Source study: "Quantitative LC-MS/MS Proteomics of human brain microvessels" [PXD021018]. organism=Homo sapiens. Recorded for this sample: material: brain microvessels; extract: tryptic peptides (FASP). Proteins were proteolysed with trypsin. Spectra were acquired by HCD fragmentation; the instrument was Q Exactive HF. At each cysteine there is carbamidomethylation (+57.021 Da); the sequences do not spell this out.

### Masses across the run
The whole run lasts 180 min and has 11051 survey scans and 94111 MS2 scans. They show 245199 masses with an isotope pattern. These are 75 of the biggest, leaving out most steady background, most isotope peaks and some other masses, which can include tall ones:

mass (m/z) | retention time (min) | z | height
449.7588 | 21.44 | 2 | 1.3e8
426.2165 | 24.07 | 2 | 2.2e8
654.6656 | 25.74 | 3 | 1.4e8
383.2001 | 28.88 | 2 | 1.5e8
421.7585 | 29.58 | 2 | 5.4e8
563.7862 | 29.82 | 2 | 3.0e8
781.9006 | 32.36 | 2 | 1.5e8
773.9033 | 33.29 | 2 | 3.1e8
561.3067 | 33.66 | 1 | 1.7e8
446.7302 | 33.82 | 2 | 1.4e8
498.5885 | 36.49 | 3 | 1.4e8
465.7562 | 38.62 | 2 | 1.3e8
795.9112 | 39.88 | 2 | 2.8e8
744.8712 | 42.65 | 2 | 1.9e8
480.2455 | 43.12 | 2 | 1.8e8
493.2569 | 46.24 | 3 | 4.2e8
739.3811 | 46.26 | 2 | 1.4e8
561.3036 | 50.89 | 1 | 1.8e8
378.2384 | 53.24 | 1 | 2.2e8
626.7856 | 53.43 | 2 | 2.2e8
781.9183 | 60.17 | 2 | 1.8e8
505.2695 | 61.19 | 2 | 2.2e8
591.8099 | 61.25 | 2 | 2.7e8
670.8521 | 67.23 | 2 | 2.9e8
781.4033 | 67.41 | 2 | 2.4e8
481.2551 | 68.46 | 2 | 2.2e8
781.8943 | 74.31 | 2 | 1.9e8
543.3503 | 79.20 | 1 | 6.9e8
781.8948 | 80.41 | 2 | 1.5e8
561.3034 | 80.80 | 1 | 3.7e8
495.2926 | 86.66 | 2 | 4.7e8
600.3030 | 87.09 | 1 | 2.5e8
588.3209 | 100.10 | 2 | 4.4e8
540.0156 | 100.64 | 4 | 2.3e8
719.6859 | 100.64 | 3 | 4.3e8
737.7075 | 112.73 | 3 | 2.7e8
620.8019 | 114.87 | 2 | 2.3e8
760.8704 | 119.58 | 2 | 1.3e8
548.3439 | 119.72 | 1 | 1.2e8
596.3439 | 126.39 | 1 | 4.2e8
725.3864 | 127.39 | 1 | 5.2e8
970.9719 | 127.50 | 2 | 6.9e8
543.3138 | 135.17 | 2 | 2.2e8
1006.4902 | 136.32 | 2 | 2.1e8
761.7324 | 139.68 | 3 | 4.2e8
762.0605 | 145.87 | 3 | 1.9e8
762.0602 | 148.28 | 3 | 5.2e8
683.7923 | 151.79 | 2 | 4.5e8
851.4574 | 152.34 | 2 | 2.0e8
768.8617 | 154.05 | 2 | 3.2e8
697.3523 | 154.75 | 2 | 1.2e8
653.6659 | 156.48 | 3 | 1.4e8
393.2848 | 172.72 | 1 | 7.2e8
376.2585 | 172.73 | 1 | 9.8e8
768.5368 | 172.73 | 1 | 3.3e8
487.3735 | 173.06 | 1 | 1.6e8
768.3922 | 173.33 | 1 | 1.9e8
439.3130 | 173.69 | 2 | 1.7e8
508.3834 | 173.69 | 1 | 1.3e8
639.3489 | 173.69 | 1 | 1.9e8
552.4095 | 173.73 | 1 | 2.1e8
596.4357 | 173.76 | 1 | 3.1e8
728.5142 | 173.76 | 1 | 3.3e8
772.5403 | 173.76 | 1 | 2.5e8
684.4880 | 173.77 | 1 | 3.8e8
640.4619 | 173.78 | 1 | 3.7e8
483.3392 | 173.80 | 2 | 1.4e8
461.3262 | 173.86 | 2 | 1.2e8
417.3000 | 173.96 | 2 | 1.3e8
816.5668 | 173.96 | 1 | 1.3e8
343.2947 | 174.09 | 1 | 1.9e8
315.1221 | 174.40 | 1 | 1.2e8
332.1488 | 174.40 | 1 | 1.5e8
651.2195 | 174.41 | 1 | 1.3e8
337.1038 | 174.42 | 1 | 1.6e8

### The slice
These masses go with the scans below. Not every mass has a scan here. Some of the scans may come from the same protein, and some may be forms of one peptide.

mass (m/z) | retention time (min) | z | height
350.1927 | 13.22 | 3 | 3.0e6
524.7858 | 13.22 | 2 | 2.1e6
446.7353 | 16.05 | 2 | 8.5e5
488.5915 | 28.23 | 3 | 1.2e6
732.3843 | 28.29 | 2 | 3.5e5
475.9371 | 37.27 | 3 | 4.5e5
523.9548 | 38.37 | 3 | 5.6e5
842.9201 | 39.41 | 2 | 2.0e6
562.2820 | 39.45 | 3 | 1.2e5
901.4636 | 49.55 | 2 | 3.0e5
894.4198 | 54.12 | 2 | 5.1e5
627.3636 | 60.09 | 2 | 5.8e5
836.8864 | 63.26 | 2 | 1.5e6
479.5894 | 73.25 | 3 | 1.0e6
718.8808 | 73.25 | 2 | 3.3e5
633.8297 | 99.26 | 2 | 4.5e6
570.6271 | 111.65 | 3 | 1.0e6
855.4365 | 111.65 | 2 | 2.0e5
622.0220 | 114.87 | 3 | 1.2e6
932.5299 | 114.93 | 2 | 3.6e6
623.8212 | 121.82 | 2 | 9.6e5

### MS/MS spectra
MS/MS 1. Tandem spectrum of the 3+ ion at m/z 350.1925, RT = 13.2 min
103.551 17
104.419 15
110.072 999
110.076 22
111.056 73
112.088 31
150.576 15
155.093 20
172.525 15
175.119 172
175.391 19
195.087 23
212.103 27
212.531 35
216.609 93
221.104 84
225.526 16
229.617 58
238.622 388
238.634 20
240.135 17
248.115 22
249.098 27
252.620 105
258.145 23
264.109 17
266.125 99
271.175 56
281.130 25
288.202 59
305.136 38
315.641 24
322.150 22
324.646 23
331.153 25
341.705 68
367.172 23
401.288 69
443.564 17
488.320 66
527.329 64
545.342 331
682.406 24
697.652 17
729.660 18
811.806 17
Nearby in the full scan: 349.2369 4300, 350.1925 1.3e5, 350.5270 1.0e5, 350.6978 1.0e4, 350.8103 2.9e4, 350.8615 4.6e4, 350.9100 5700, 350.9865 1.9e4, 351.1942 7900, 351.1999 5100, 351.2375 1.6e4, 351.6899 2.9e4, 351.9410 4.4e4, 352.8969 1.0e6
Suggested sequence: HQTHGSLLR (confidence 99%)
Fragment matches: 110.07 -> immonium H, 112.09 -> immonium R-NH3, 175.12 -> y1, 195.09 -> int HG, 240.14 -> int GSL-H2O, 248.12 -> b2-H2O, 249.10 -> b2-NH3, 252.62 -> b4²⁺, 258.15 -> int GSL, 266.13 -> b2, 271.18 -> y2-NH3, 281.13 -> b5²⁺, 288.20 -> y2, 315.64 -> b6-H2O²⁺, 324.65 -> b6²⁺, 341.71 -> y6²⁺, 367.17 -> b3, 401.29 -> y3, 488.32 -> y4, 527.33 -> y5-H2O, 545.34 -> y5, 682.41 -> y6

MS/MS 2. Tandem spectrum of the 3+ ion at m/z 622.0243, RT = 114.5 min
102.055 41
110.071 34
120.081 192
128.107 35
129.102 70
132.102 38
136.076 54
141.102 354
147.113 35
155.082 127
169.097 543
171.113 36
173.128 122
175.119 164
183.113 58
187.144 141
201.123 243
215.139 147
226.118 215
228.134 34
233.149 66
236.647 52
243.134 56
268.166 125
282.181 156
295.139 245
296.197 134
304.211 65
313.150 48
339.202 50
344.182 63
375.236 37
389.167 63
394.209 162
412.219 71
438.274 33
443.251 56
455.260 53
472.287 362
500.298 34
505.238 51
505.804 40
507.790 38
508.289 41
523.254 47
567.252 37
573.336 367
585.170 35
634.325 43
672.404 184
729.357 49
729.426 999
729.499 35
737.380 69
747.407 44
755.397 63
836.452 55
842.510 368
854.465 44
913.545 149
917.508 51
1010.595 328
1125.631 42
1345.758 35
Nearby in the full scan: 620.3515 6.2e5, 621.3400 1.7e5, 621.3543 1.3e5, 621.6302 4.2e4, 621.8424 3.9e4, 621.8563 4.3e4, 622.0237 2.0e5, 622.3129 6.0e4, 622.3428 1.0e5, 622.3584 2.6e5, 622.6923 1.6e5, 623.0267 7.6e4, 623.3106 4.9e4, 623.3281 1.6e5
Suggested sequence: VTIEPAGSVPALGVTPTVR (confidence 99%)
Fragment matches: 102.06 -> immonium E, 141.10 -> int PA-CO, 169.10 -> int PA, 171.11 -> int LG, 173.13 -> a2, 175.12 -> y1, 183.11 -> b2-H2O, 187.14 -> int TI-CO, 201.12 -> b2, 215.14 -> int TI, 226.12 -> int PAG, 228.13 -> y4-NH3²⁺, 236.65 -> y4²⁺, 243.13 -> int IE, 268.17 -> int VPA, 282.18 -> int PAL, 296.20 -> b3-H2O, 313.15 -> int PAGS, 339.20 -> int PALG, 344.18 -> int TIE, 375.24 -> y3, 412.22 -> int PAGSV, 438.27 -> int PALGV, 443.25 -> b4, 455.26 -> y4-NH3, 472.29 -> y4, 505.80 -> y10²⁺, 573.34 -> y5, 672.40 -> y6, 729.43 -> y7, 737.38 -> b8-H2O, 755.40 -> b8, 836.45 -> b9-H2O, 842.51 -> y8, 854.47 -> b9, 913.55 -> y9, 1010.60 -> y10

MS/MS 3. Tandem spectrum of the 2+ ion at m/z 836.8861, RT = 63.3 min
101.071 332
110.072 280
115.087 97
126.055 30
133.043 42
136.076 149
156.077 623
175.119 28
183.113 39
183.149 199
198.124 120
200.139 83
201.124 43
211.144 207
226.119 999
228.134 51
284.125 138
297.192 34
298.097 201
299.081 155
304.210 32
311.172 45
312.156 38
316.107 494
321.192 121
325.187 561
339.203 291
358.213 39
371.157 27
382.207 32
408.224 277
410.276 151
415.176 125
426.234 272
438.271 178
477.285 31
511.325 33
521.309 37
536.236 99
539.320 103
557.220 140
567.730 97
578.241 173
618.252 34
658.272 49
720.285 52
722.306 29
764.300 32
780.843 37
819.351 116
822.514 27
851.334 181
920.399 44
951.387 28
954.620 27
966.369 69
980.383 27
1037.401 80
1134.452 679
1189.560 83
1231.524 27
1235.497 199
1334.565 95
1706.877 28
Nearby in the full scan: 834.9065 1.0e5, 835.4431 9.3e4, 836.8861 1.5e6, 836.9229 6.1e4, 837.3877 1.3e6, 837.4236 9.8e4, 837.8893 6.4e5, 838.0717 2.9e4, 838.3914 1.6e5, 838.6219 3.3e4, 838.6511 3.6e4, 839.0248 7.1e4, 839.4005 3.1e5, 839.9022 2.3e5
Suggested sequence: IPQVTPADSGEYVCH (confidence 99%)
Fragment matches: 101.07 -> immonium Q, 110.07 -> immonium H, 133.04 -> immonium C(cam), 136.08 -> immonium Y, 156.08 -> y1, 183.11 -> int VT-H2O, 183.15 -> a2, 198.12 -> int PQ-CO, 200.14 -> int QV-CO, 201.12 -> int VT, 211.14 -> b2, 226.12 -> int PQ, 228.13 -> int QV, 284.13 -> int PAD, 298.10 -> y2-H2O, 316.11 -> y2, 321.19 -> b3-H2O, 325.19 -> int PQV, 339.20 -> b3, 371.16 -> int PADS, 410.28 -> a4, 415.18 -> y3, 426.23 -> int PQVT, 438.27 -> b4, 511.33 -> a5, 521.31 -> b5-H2O, 539.32 -> b5, 557.22 -> int PADSGE, 567.73 -> y10²⁺, 578.24 -> y4, 618.25 -> y11²⁺, 764.30 -> y6, 851.33 -> y7, 966.37 -> y8, 1037.40 -> y9, 1134.45 -> y10, 1235.50 -> y11, 1334.57 -> y12

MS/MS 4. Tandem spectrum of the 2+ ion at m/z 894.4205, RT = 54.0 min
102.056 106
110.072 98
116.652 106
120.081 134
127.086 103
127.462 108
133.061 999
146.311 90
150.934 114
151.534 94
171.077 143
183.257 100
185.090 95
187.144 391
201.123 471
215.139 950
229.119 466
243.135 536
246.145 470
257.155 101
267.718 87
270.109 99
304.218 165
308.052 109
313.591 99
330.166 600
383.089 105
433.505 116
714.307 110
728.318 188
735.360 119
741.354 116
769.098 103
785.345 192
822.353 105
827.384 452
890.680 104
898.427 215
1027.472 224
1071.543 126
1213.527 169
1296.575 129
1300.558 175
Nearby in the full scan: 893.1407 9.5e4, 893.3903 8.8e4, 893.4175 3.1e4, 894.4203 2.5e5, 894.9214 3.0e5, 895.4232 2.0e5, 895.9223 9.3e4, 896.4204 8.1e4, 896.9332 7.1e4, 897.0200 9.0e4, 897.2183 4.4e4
Suggested sequence: IESSSSHVAEGETLDLN (confidence 99%)
Fragment matches: 102.06 -> immonium E, 110.07 -> immonium H, 133.06 -> y1, 215.14 -> a2, 229.12 -> y2-NH3, 243.14 -> b2, 246.15 -> y2, 330.17 -> b3, 728.32 -> b7, 827.38 -> b8, 898.43 -> b9, 1027.47 -> b10, 1213.53 -> b12, 1296.58 -> b13-H2O

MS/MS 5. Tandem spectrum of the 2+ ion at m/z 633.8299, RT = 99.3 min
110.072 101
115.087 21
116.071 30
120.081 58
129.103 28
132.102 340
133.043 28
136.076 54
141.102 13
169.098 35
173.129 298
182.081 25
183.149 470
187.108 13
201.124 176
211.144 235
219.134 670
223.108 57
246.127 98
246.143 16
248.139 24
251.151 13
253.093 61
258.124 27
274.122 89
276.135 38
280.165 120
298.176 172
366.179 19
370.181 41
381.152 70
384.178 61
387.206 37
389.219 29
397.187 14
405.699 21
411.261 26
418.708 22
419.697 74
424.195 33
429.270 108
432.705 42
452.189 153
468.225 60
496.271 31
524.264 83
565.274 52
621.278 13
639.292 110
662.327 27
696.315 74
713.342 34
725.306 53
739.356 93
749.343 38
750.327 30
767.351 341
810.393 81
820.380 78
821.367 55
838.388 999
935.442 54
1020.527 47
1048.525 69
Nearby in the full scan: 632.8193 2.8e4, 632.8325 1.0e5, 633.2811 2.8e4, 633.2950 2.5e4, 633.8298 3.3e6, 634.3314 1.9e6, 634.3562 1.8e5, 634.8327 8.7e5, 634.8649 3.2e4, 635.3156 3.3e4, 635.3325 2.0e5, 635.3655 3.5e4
Suggested sequence: CLIHDGAAPISL (confidence 99%)
Fragment matches: 110.07 -> immonium H, 132.10 -> y1, 133.04 -> a1, 141.10 -> int AP-CO, 169.10 -> int AP, 183.15 -> int PI-CO, 201.12 -> y2-H2O, 211.14 -> int PI, 219.13 -> y2, 246.13 -> a2, 251.15 -> int IH, 253.09 -> int HD, 274.12 -> b2, 280.17 -> int PIS-H2O, 298.18 -> int PIS, 366.18 -> int IHD, 381.15 -> int HDGA, 384.18 -> b7²⁺, 387.21 -> b3, 411.26 -> y4-H2O, 419.70 -> b8²⁺, 429.27 -> y4, 468.23 -> b9²⁺, 496.27 -> a4, 524.26 -> b4, 621.28 -> b5-H2O, 639.29 -> b5, 696.32 -> b6, 739.36 -> a7, 749.34 -> b7-H2O, 767.35 -> b7, 810.39 -> a8, 820.38 -> b8-H2O, 838.39 -> b8, 935.44 -> b9, 1020.53 -> a10, 1048.53 -> b10

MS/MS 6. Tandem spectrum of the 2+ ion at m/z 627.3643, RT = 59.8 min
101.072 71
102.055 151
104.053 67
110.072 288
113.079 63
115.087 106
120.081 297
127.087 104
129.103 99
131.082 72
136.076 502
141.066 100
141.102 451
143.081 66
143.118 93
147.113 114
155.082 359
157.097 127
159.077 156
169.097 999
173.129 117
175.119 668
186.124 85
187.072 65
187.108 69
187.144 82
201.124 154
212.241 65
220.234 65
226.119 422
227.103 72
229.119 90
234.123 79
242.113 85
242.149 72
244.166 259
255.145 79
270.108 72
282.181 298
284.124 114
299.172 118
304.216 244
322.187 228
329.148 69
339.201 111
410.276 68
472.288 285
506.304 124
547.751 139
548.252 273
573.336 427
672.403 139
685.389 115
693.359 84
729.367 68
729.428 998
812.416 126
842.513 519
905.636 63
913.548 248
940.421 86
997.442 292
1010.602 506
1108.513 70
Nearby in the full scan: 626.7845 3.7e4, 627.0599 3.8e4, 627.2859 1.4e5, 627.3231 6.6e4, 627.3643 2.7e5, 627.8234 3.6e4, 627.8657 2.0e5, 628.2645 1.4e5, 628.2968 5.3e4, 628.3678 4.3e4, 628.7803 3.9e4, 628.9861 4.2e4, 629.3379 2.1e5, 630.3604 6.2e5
Compared with scan 2, the neutral mass is about 610.34 Da lighter. Recurring here: scan 2's y1, y4, y5, y6, y7, y8, y9 and y10.
Suggested sequence: GSVPALGVTPTVR (confidence 99%)
Fragment matches: 175.12 -> y1, 226.12 -> b3-H2O, 242.15 -> int ALG, 282.18 -> int PAL, 339.20 -> int PALG, 472.29 -> y4, 573.34 -> y5, 672.40 -> y6, 729.43 -> y7, 842.51 -> y8, 913.55 -> y9, 1010.60 -> y10

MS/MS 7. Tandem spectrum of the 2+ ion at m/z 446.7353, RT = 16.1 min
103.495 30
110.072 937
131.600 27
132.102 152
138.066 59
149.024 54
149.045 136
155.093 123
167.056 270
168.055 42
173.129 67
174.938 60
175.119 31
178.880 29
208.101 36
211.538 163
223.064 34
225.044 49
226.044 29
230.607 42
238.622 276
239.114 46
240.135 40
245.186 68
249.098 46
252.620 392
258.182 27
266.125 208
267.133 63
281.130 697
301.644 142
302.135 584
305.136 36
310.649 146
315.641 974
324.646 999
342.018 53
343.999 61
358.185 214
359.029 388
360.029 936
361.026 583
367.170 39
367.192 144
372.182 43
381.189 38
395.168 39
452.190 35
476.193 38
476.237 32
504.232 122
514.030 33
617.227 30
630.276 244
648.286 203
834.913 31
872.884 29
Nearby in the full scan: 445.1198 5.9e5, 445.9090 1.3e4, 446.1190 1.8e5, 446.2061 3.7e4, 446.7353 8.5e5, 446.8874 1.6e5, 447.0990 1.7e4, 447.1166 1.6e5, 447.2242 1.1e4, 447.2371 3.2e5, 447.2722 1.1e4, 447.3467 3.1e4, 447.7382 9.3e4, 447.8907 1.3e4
Relative to scan 1, this peptide measures about 156.10 Da lighter. The peaks in common include that scan's b2, b3, b4²⁺, b5²⁺ and b6²⁺. Moved by the same mass: that scan's y2 to 132.10 (y1 here), y3 to 245.19 (y2 here).
Suggested sequence: HQTHGSLL (confidence 98%)
Fragment matches: 110.07 -> immonium H, 132.10 -> y1, 239.11 -> int TH, 245.19 -> y2, 249.10 -> b2-NH3, 252.62 -> b4²⁺, 266.13 -> b2, 281.13 -> b5²⁺, 315.64 -> b6-H2O²⁺, 324.65 -> b6²⁺, 367.17 -> b3, 372.18 -> b7-H2O²⁺, 381.19 -> b7²⁺, 476.24 -> a4, 504.23 -> b4, 630.28 -> b6-H2O, 648.29 -> b6

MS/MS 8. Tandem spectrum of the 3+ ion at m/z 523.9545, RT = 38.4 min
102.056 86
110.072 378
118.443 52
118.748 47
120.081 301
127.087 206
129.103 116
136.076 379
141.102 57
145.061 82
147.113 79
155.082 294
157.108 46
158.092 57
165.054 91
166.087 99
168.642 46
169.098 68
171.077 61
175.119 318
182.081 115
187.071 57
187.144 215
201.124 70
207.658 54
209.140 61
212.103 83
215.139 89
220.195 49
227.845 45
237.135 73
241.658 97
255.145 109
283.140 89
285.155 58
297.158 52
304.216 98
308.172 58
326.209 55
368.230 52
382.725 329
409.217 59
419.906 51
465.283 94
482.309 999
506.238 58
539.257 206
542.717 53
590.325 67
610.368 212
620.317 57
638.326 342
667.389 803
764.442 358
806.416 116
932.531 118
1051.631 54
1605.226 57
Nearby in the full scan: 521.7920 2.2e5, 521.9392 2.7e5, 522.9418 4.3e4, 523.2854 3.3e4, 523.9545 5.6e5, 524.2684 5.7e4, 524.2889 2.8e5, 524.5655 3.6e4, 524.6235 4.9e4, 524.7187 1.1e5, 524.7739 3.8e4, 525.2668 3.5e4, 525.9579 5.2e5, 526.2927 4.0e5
Suggested sequence: GSSAVHVPAPGGAPPIR (confidence 99%)
Fragment matches: 110.07 -> immonium H, 127.09 -> int PG-CO, 141.10 -> int PA-CO, 145.06 -> b2, 155.08 -> int PG, 157.11 -> y1-H2O, 158.09 -> y1-NH3, 169.10 -> int PA, 175.12 -> y1, 209.14 -> int VH-CO, 212.10 -> int PGG, 237.14 -> int VH, 241.66 -> y4²⁺, 283.14 -> int APGG, 308.17 -> int AVH, 368.23 -> y3-NH3, 382.73 -> y8²⁺, 465.28 -> y4-NH3, 482.31 -> y4, 539.26 -> b6, 610.37 -> y6, 620.32 -> b7-H2O, 638.33 -> b7, 667.39 -> y7, 764.44 -> y8, 806.42 -> b9, 932.53 -> y10

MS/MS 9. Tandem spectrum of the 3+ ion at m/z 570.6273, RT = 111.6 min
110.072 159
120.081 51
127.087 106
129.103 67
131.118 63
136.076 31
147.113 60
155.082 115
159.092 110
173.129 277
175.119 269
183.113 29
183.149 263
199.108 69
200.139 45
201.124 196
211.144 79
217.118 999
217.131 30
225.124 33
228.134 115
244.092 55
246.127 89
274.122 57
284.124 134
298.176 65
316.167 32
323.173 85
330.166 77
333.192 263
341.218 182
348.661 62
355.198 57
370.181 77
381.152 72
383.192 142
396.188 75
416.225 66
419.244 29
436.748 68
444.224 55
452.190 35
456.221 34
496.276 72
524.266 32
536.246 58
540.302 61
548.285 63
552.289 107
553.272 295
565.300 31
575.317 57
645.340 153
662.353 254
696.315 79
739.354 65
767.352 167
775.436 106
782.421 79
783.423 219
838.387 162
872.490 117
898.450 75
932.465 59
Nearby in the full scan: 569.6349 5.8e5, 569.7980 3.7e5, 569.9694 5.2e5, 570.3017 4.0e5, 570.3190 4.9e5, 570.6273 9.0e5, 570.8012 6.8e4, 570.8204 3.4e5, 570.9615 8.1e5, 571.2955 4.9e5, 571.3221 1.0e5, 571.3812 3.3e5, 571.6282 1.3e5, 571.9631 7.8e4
Against scan 5, the neutral mass is about 443.21 Da heavier. Recurring here: that scan's b2, b4, b6, b7 and b8. Moved by the same mass: that scan's y1 to 575.32 (y4 here), y2 to 662.35 (y5 here), y4 to 872.49 (y7 here).
Suggested sequence: CLIHDGAAPISLEWK (confidence 99%)
Fragment matches: 110.07 -> immonium H, 129.10 -> y1-H2O, 147.11 -> y1, 159.09 -> immonium W, 244.09 -> int DGA, 246.13 -> a2, 274.12 -> b2, 298.18 -> int PIS, 316.17 -> y2-NH3, 330.17 -> int SLE, 333.19 -> y2, 348.66 -> b6²⁺, 381.15 -> int HDGA, 436.75 -> y7²⁺, 444.22 -> y3-H2O, 524.27 -> b4, 540.30 -> int PISLE, 575.32 -> y4, 662.35 -> y5, 696.32 -> b6, 739.35 -> a7, 767.35 -> b7, 775.44 -> y6, 838.39 -> b8, 872.49 -> y7

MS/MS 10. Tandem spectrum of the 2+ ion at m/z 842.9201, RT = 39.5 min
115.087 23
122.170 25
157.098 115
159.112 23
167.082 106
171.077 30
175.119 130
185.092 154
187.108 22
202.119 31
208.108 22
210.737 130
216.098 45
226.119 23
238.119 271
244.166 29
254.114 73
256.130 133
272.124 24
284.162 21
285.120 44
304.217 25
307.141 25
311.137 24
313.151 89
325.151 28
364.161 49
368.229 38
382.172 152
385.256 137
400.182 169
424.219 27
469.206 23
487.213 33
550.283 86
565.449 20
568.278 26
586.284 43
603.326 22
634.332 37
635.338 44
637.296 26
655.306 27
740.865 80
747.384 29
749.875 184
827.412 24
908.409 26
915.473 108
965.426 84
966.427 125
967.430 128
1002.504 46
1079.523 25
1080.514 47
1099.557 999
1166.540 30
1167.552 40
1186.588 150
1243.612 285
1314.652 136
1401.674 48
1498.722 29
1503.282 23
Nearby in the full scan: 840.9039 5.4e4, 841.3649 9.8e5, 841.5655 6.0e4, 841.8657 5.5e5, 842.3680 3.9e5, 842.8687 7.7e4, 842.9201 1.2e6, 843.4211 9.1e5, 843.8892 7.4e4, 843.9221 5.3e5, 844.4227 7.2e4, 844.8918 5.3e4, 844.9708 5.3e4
Suggested sequence: VSPSAGSPSAPGSSMPIR (confidence 99%)
Fragment matches: 157.10 -> int SP-CO, 159.11 -> a2, 167.08 -> int SP-H2O, 175.12 -> y1, 185.09 -> int SP, 187.11 -> b2, 216.10 -> int SAG, 226.12 -> int APG, 238.12 -> int PSA-H2O, 254.11 -> int SPS-H2O, 256.13 -> int PSA, 272.12 -> int SPS, 284.16 -> b3, 313.15 -> int PSAG, 368.23 -> y3-NH3, 385.26 -> y3, 400.18 -> int PSAGS, 424.22 -> b5-H2O, 550.28 -> y11²⁺, 568.28 -> b7-H2O, 586.28 -> b7, 603.33 -> y5, 740.87 -> y16-H2O²⁺, 747.38 -> y7, 749.88 -> y16²⁺, 827.41 -> y8-NH3, 915.47 -> y9, 1002.50 -> y10, 1099.56 -> y11, 1186.59 -> y12, 1243.61 -> y13, 1314.65 -> y14, 1401.67 -> y15, 1498.72 -> y16

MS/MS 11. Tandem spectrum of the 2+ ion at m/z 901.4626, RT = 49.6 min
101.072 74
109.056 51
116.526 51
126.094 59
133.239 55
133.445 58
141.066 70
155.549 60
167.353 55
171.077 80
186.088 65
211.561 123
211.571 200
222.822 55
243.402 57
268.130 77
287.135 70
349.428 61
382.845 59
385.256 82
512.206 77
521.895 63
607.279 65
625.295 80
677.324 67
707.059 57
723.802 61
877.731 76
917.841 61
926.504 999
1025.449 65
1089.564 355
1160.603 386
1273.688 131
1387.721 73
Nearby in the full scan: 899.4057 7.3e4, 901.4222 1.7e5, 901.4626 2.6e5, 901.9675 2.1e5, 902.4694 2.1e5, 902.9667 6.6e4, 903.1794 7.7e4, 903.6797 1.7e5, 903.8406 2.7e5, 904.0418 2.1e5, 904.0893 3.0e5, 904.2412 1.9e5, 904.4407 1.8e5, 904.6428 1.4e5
Suggested sequence: GTQGANLAYPAGSTQPIR (confidence 90%)
Fragment matches: 101.07 -> immonium Q, 141.07 -> b2-H2O, 186.09 -> int QG, 287.14 -> b3, 385.26 -> y3, 512.21 -> b6-NH3, 625.30 -> b7-NH3, 926.50 -> y9, 1089.56 -> y10, 1160.60 -> y11, 1273.69 -> y12, 1387.72 -> y13

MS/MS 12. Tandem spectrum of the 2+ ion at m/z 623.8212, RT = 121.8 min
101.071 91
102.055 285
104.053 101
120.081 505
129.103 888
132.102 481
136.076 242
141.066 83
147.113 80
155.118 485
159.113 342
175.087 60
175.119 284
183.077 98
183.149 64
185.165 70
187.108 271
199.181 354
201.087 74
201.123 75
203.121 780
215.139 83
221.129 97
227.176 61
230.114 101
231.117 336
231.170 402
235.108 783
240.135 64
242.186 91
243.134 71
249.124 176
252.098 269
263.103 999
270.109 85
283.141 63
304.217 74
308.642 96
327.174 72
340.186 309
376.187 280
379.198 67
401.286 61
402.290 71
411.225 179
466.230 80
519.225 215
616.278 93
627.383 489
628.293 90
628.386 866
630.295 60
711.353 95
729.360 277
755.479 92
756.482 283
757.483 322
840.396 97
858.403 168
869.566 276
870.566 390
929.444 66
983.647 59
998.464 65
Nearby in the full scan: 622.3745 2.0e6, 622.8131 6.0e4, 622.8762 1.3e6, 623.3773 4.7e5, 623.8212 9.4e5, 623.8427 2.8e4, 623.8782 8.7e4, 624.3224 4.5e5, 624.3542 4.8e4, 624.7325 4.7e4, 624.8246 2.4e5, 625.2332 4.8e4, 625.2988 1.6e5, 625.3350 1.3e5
Suggested sequence: VMGSSGPLEASVL (confidence 99%)
Fragment matches: 102.06 -> immonium E, 104.05 -> immonium M, 132.10 -> y1, 203.12 -> a2, 231.12 -> b2, 231.17 -> y2, 340.19 -> int PLE, 411.23 -> int PLEA, 519.23 -> b6, 616.28 -> b7, 711.35 -> b8-H2O, 729.36 -> b8, 840.40 -> b9-H2O, 858.40 -> b9, 929.44 -> b10, 998.46 -> b11-H2O

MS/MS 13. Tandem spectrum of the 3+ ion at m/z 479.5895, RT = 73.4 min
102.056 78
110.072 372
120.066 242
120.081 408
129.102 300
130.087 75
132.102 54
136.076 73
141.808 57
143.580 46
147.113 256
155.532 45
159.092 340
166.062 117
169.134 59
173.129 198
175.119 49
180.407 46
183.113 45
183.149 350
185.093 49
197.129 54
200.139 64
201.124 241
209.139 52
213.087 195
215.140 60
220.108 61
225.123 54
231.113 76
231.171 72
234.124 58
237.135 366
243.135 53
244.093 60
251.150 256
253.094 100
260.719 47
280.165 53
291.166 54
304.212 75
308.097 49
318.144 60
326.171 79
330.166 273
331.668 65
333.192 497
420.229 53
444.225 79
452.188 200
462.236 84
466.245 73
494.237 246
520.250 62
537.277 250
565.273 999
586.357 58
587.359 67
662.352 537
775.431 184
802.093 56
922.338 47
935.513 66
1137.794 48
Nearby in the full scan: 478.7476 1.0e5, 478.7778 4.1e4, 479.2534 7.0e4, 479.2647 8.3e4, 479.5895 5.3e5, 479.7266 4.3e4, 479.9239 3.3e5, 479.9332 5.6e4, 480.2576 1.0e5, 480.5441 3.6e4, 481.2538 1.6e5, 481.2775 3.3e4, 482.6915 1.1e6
Compared with scan 9, this peptide measures about 273.11 Da lighter. Shared peaks include scan 9's y1, y2, y5 and y6. Shifted by that mass: that scan's b4 to 251.15 (b2 here), b7 to 494.24 (b5 here), b8 to 565.27 (b6 here).
Suggested sequence: IHDGAAPISLEWK (confidence 99%)
Fragment matches: 102.06 -> immonium E, 110.07 -> immonium H, 129.10 -> y1-H2O, 130.09 -> y1-NH3, 147.11 -> y1, 159.09 -> immonium W, 173.13 -> int IS-CO, 183.11 -> int IS-H2O, 201.12 -> int IS, 215.14 -> int LE-CO, 225.12 -> int LE-H2O, 243.14 -> int LE, 244.09 -> int DGA, 251.15 -> b2, 253.09 -> int HD, 330.17 -> int SLE, 331.67 -> b7²⁺, 333.19 -> y2, 444.23 -> y3-H2O, 462.24 -> y3, 466.25 -> a5, 494.24 -> b5, 537.28 -> a6, 565.27 -> b6, 662.35 -> y5, 775.43 -> y6

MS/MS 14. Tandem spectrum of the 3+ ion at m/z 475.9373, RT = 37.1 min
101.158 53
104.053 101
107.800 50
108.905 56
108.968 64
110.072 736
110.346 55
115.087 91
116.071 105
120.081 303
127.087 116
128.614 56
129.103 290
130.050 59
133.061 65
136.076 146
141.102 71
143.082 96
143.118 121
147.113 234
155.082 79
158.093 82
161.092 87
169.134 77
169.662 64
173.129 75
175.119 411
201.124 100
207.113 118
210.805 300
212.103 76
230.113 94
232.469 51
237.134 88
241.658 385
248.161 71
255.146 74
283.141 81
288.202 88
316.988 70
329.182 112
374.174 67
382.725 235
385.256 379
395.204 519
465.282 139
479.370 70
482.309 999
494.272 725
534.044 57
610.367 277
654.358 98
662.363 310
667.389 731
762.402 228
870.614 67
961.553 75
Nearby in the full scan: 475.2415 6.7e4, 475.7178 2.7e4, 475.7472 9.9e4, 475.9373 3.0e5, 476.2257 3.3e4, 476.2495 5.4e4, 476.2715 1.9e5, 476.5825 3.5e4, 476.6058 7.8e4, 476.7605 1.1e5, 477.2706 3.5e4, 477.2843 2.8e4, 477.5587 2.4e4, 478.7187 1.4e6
Against scan 8, the neutral mass is about 144.05 Da lighter. Recurring here: scan 8's y1, y4, y4²⁺, y6, y7 and y8²⁺. Moved by the same mass: scan 8's b6 to 395.20 (b4 here), b7 to 494.27 (b5 here), b9 to 662.36 (b7 here).
Suggested sequence: SAVHVPAPGGAPPIR (confidence 99%)
Fragment matches: 110.07 -> immonium H, 127.09 -> int PG-CO, 155.08 -> int PG, 158.09 -> y1-NH3, 175.12 -> y1, 212.10 -> int PGG, 237.13 -> int VH, 241.66 -> y4²⁺, 283.14 -> int APGG, 288.20 -> y2, 382.73 -> y8²⁺, 385.26 -> y3, 395.20 -> b4, 465.28 -> y4-NH3, 482.31 -> y4, 494.27 -> b5, 610.37 -> y6, 662.36 -> b7, 667.39 -> y7

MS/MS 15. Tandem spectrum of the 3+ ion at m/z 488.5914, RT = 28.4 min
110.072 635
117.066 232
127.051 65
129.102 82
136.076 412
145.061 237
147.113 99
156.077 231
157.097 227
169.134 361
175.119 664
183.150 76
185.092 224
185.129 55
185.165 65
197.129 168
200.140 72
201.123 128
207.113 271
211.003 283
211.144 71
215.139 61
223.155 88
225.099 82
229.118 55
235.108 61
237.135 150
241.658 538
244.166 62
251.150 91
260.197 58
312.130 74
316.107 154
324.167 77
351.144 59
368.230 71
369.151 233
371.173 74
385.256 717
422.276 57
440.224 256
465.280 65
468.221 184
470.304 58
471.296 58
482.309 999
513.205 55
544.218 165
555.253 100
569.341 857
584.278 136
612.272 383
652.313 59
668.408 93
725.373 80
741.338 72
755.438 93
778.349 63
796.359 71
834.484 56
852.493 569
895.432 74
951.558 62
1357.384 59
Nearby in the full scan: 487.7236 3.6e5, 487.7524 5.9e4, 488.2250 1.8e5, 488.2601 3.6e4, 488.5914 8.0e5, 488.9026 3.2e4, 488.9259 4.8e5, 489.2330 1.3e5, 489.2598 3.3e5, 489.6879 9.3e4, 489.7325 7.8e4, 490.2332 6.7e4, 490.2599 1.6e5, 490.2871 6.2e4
Suggested sequence: GSGSSHVPSVSPPIR (confidence 99%)
Fragment matches: 110.07 -> immonium H, 117.07 -> a2, 127.05 -> b2-H2O, 145.06 -> b2, 157.10 -> int PS-CO, 169.13 -> int VP-CO, 175.12 -> y1, 183.15 -> int PI-CO, 185.09 -> int PS, 197.13 -> int VP, 211.14 -> int PI, 225.10 -> int SH, 237.14 -> int HV, 241.66 -> y4²⁺, 312.13 -> int SSH, 324.17 -> int SHV, 368.23 -> y3-NH3, 369.15 -> int GSSH, 385.26 -> y3, 465.28 -> y4-NH3, 482.31 -> y4, 513.21 -> b6, 569.34 -> y5, 584.28 -> a7, 612.27 -> b7, 668.41 -> y6, 755.44 -> y7, 778.35 -> b9-H2O, 796.36 -> b9, 834.48 -> y8-H2O, 852.49 -> y8, 895.43 -> b10, 951.56 -> y9

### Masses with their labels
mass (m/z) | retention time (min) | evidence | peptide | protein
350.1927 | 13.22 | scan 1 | HQTHGSLLR | HSPG2
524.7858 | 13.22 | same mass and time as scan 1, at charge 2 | HQTHGSLLR | HSPG2
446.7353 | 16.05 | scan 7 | HQTHGSLL | HSPG2
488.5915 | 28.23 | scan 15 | GSGSSHVPSVSPPIR | HSPG2
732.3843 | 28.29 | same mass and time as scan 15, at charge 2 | GSGSSHVPSVSPPIR | HSPG2
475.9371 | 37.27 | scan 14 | SAVHVPAPGGAPPIR | HSPG2
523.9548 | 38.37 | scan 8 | GSSAVHVPAPGGAPPIR | HSPG2
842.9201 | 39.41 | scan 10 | VSPSAGSPSAPGSSMPIR | HSPG2
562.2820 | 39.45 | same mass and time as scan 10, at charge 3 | VSPSAGSPSAPGSSMPIR | HSPG2
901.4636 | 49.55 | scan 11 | GTQGANLAYPAGSTQPIR | HSPG2
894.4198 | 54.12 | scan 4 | IESSSSHVAEGETLDLN | HSPG2
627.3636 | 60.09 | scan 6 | GSVPALGVTPTVR | HSPG2
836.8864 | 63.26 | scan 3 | IPQVTPADSGEYVCH | HSPG2
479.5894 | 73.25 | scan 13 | IHDGAAPISLEWK | HSPG2
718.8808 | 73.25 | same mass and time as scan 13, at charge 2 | IHDGAAPISLEWK | HSPG2
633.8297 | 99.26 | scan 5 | CLIHDGAAPISL | HSPG2
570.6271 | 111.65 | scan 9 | CLIHDGAAPISLEWK | HSPG2
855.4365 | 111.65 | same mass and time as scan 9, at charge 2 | CLIHDGAAPISLEWK | HSPG2
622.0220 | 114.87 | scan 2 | VTIEPAGSVPALGVTPTVR | HSPG2
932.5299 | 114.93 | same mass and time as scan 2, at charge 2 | VTIEPAGSVPALGVTPTVR | HSPG2
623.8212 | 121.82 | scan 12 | VMGSSGPLEASVL | HSPG2

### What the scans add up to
- Scans 1, 2, 3, 4, 5, 6, 7, 8, 9, 10, 11, 12, 13, 14 and 15: 15 peptides of Basement membrane-specific heparan sulfate proteoglycan core protein (HSPG2, P98160). These scans cover residues 2196-2204, 2327-2344, 2422-2440, 2587-2601, 2619-2633, 2713-2747, 2795-2807, 2814-2830 and 3043-3057 of its 4391 residues.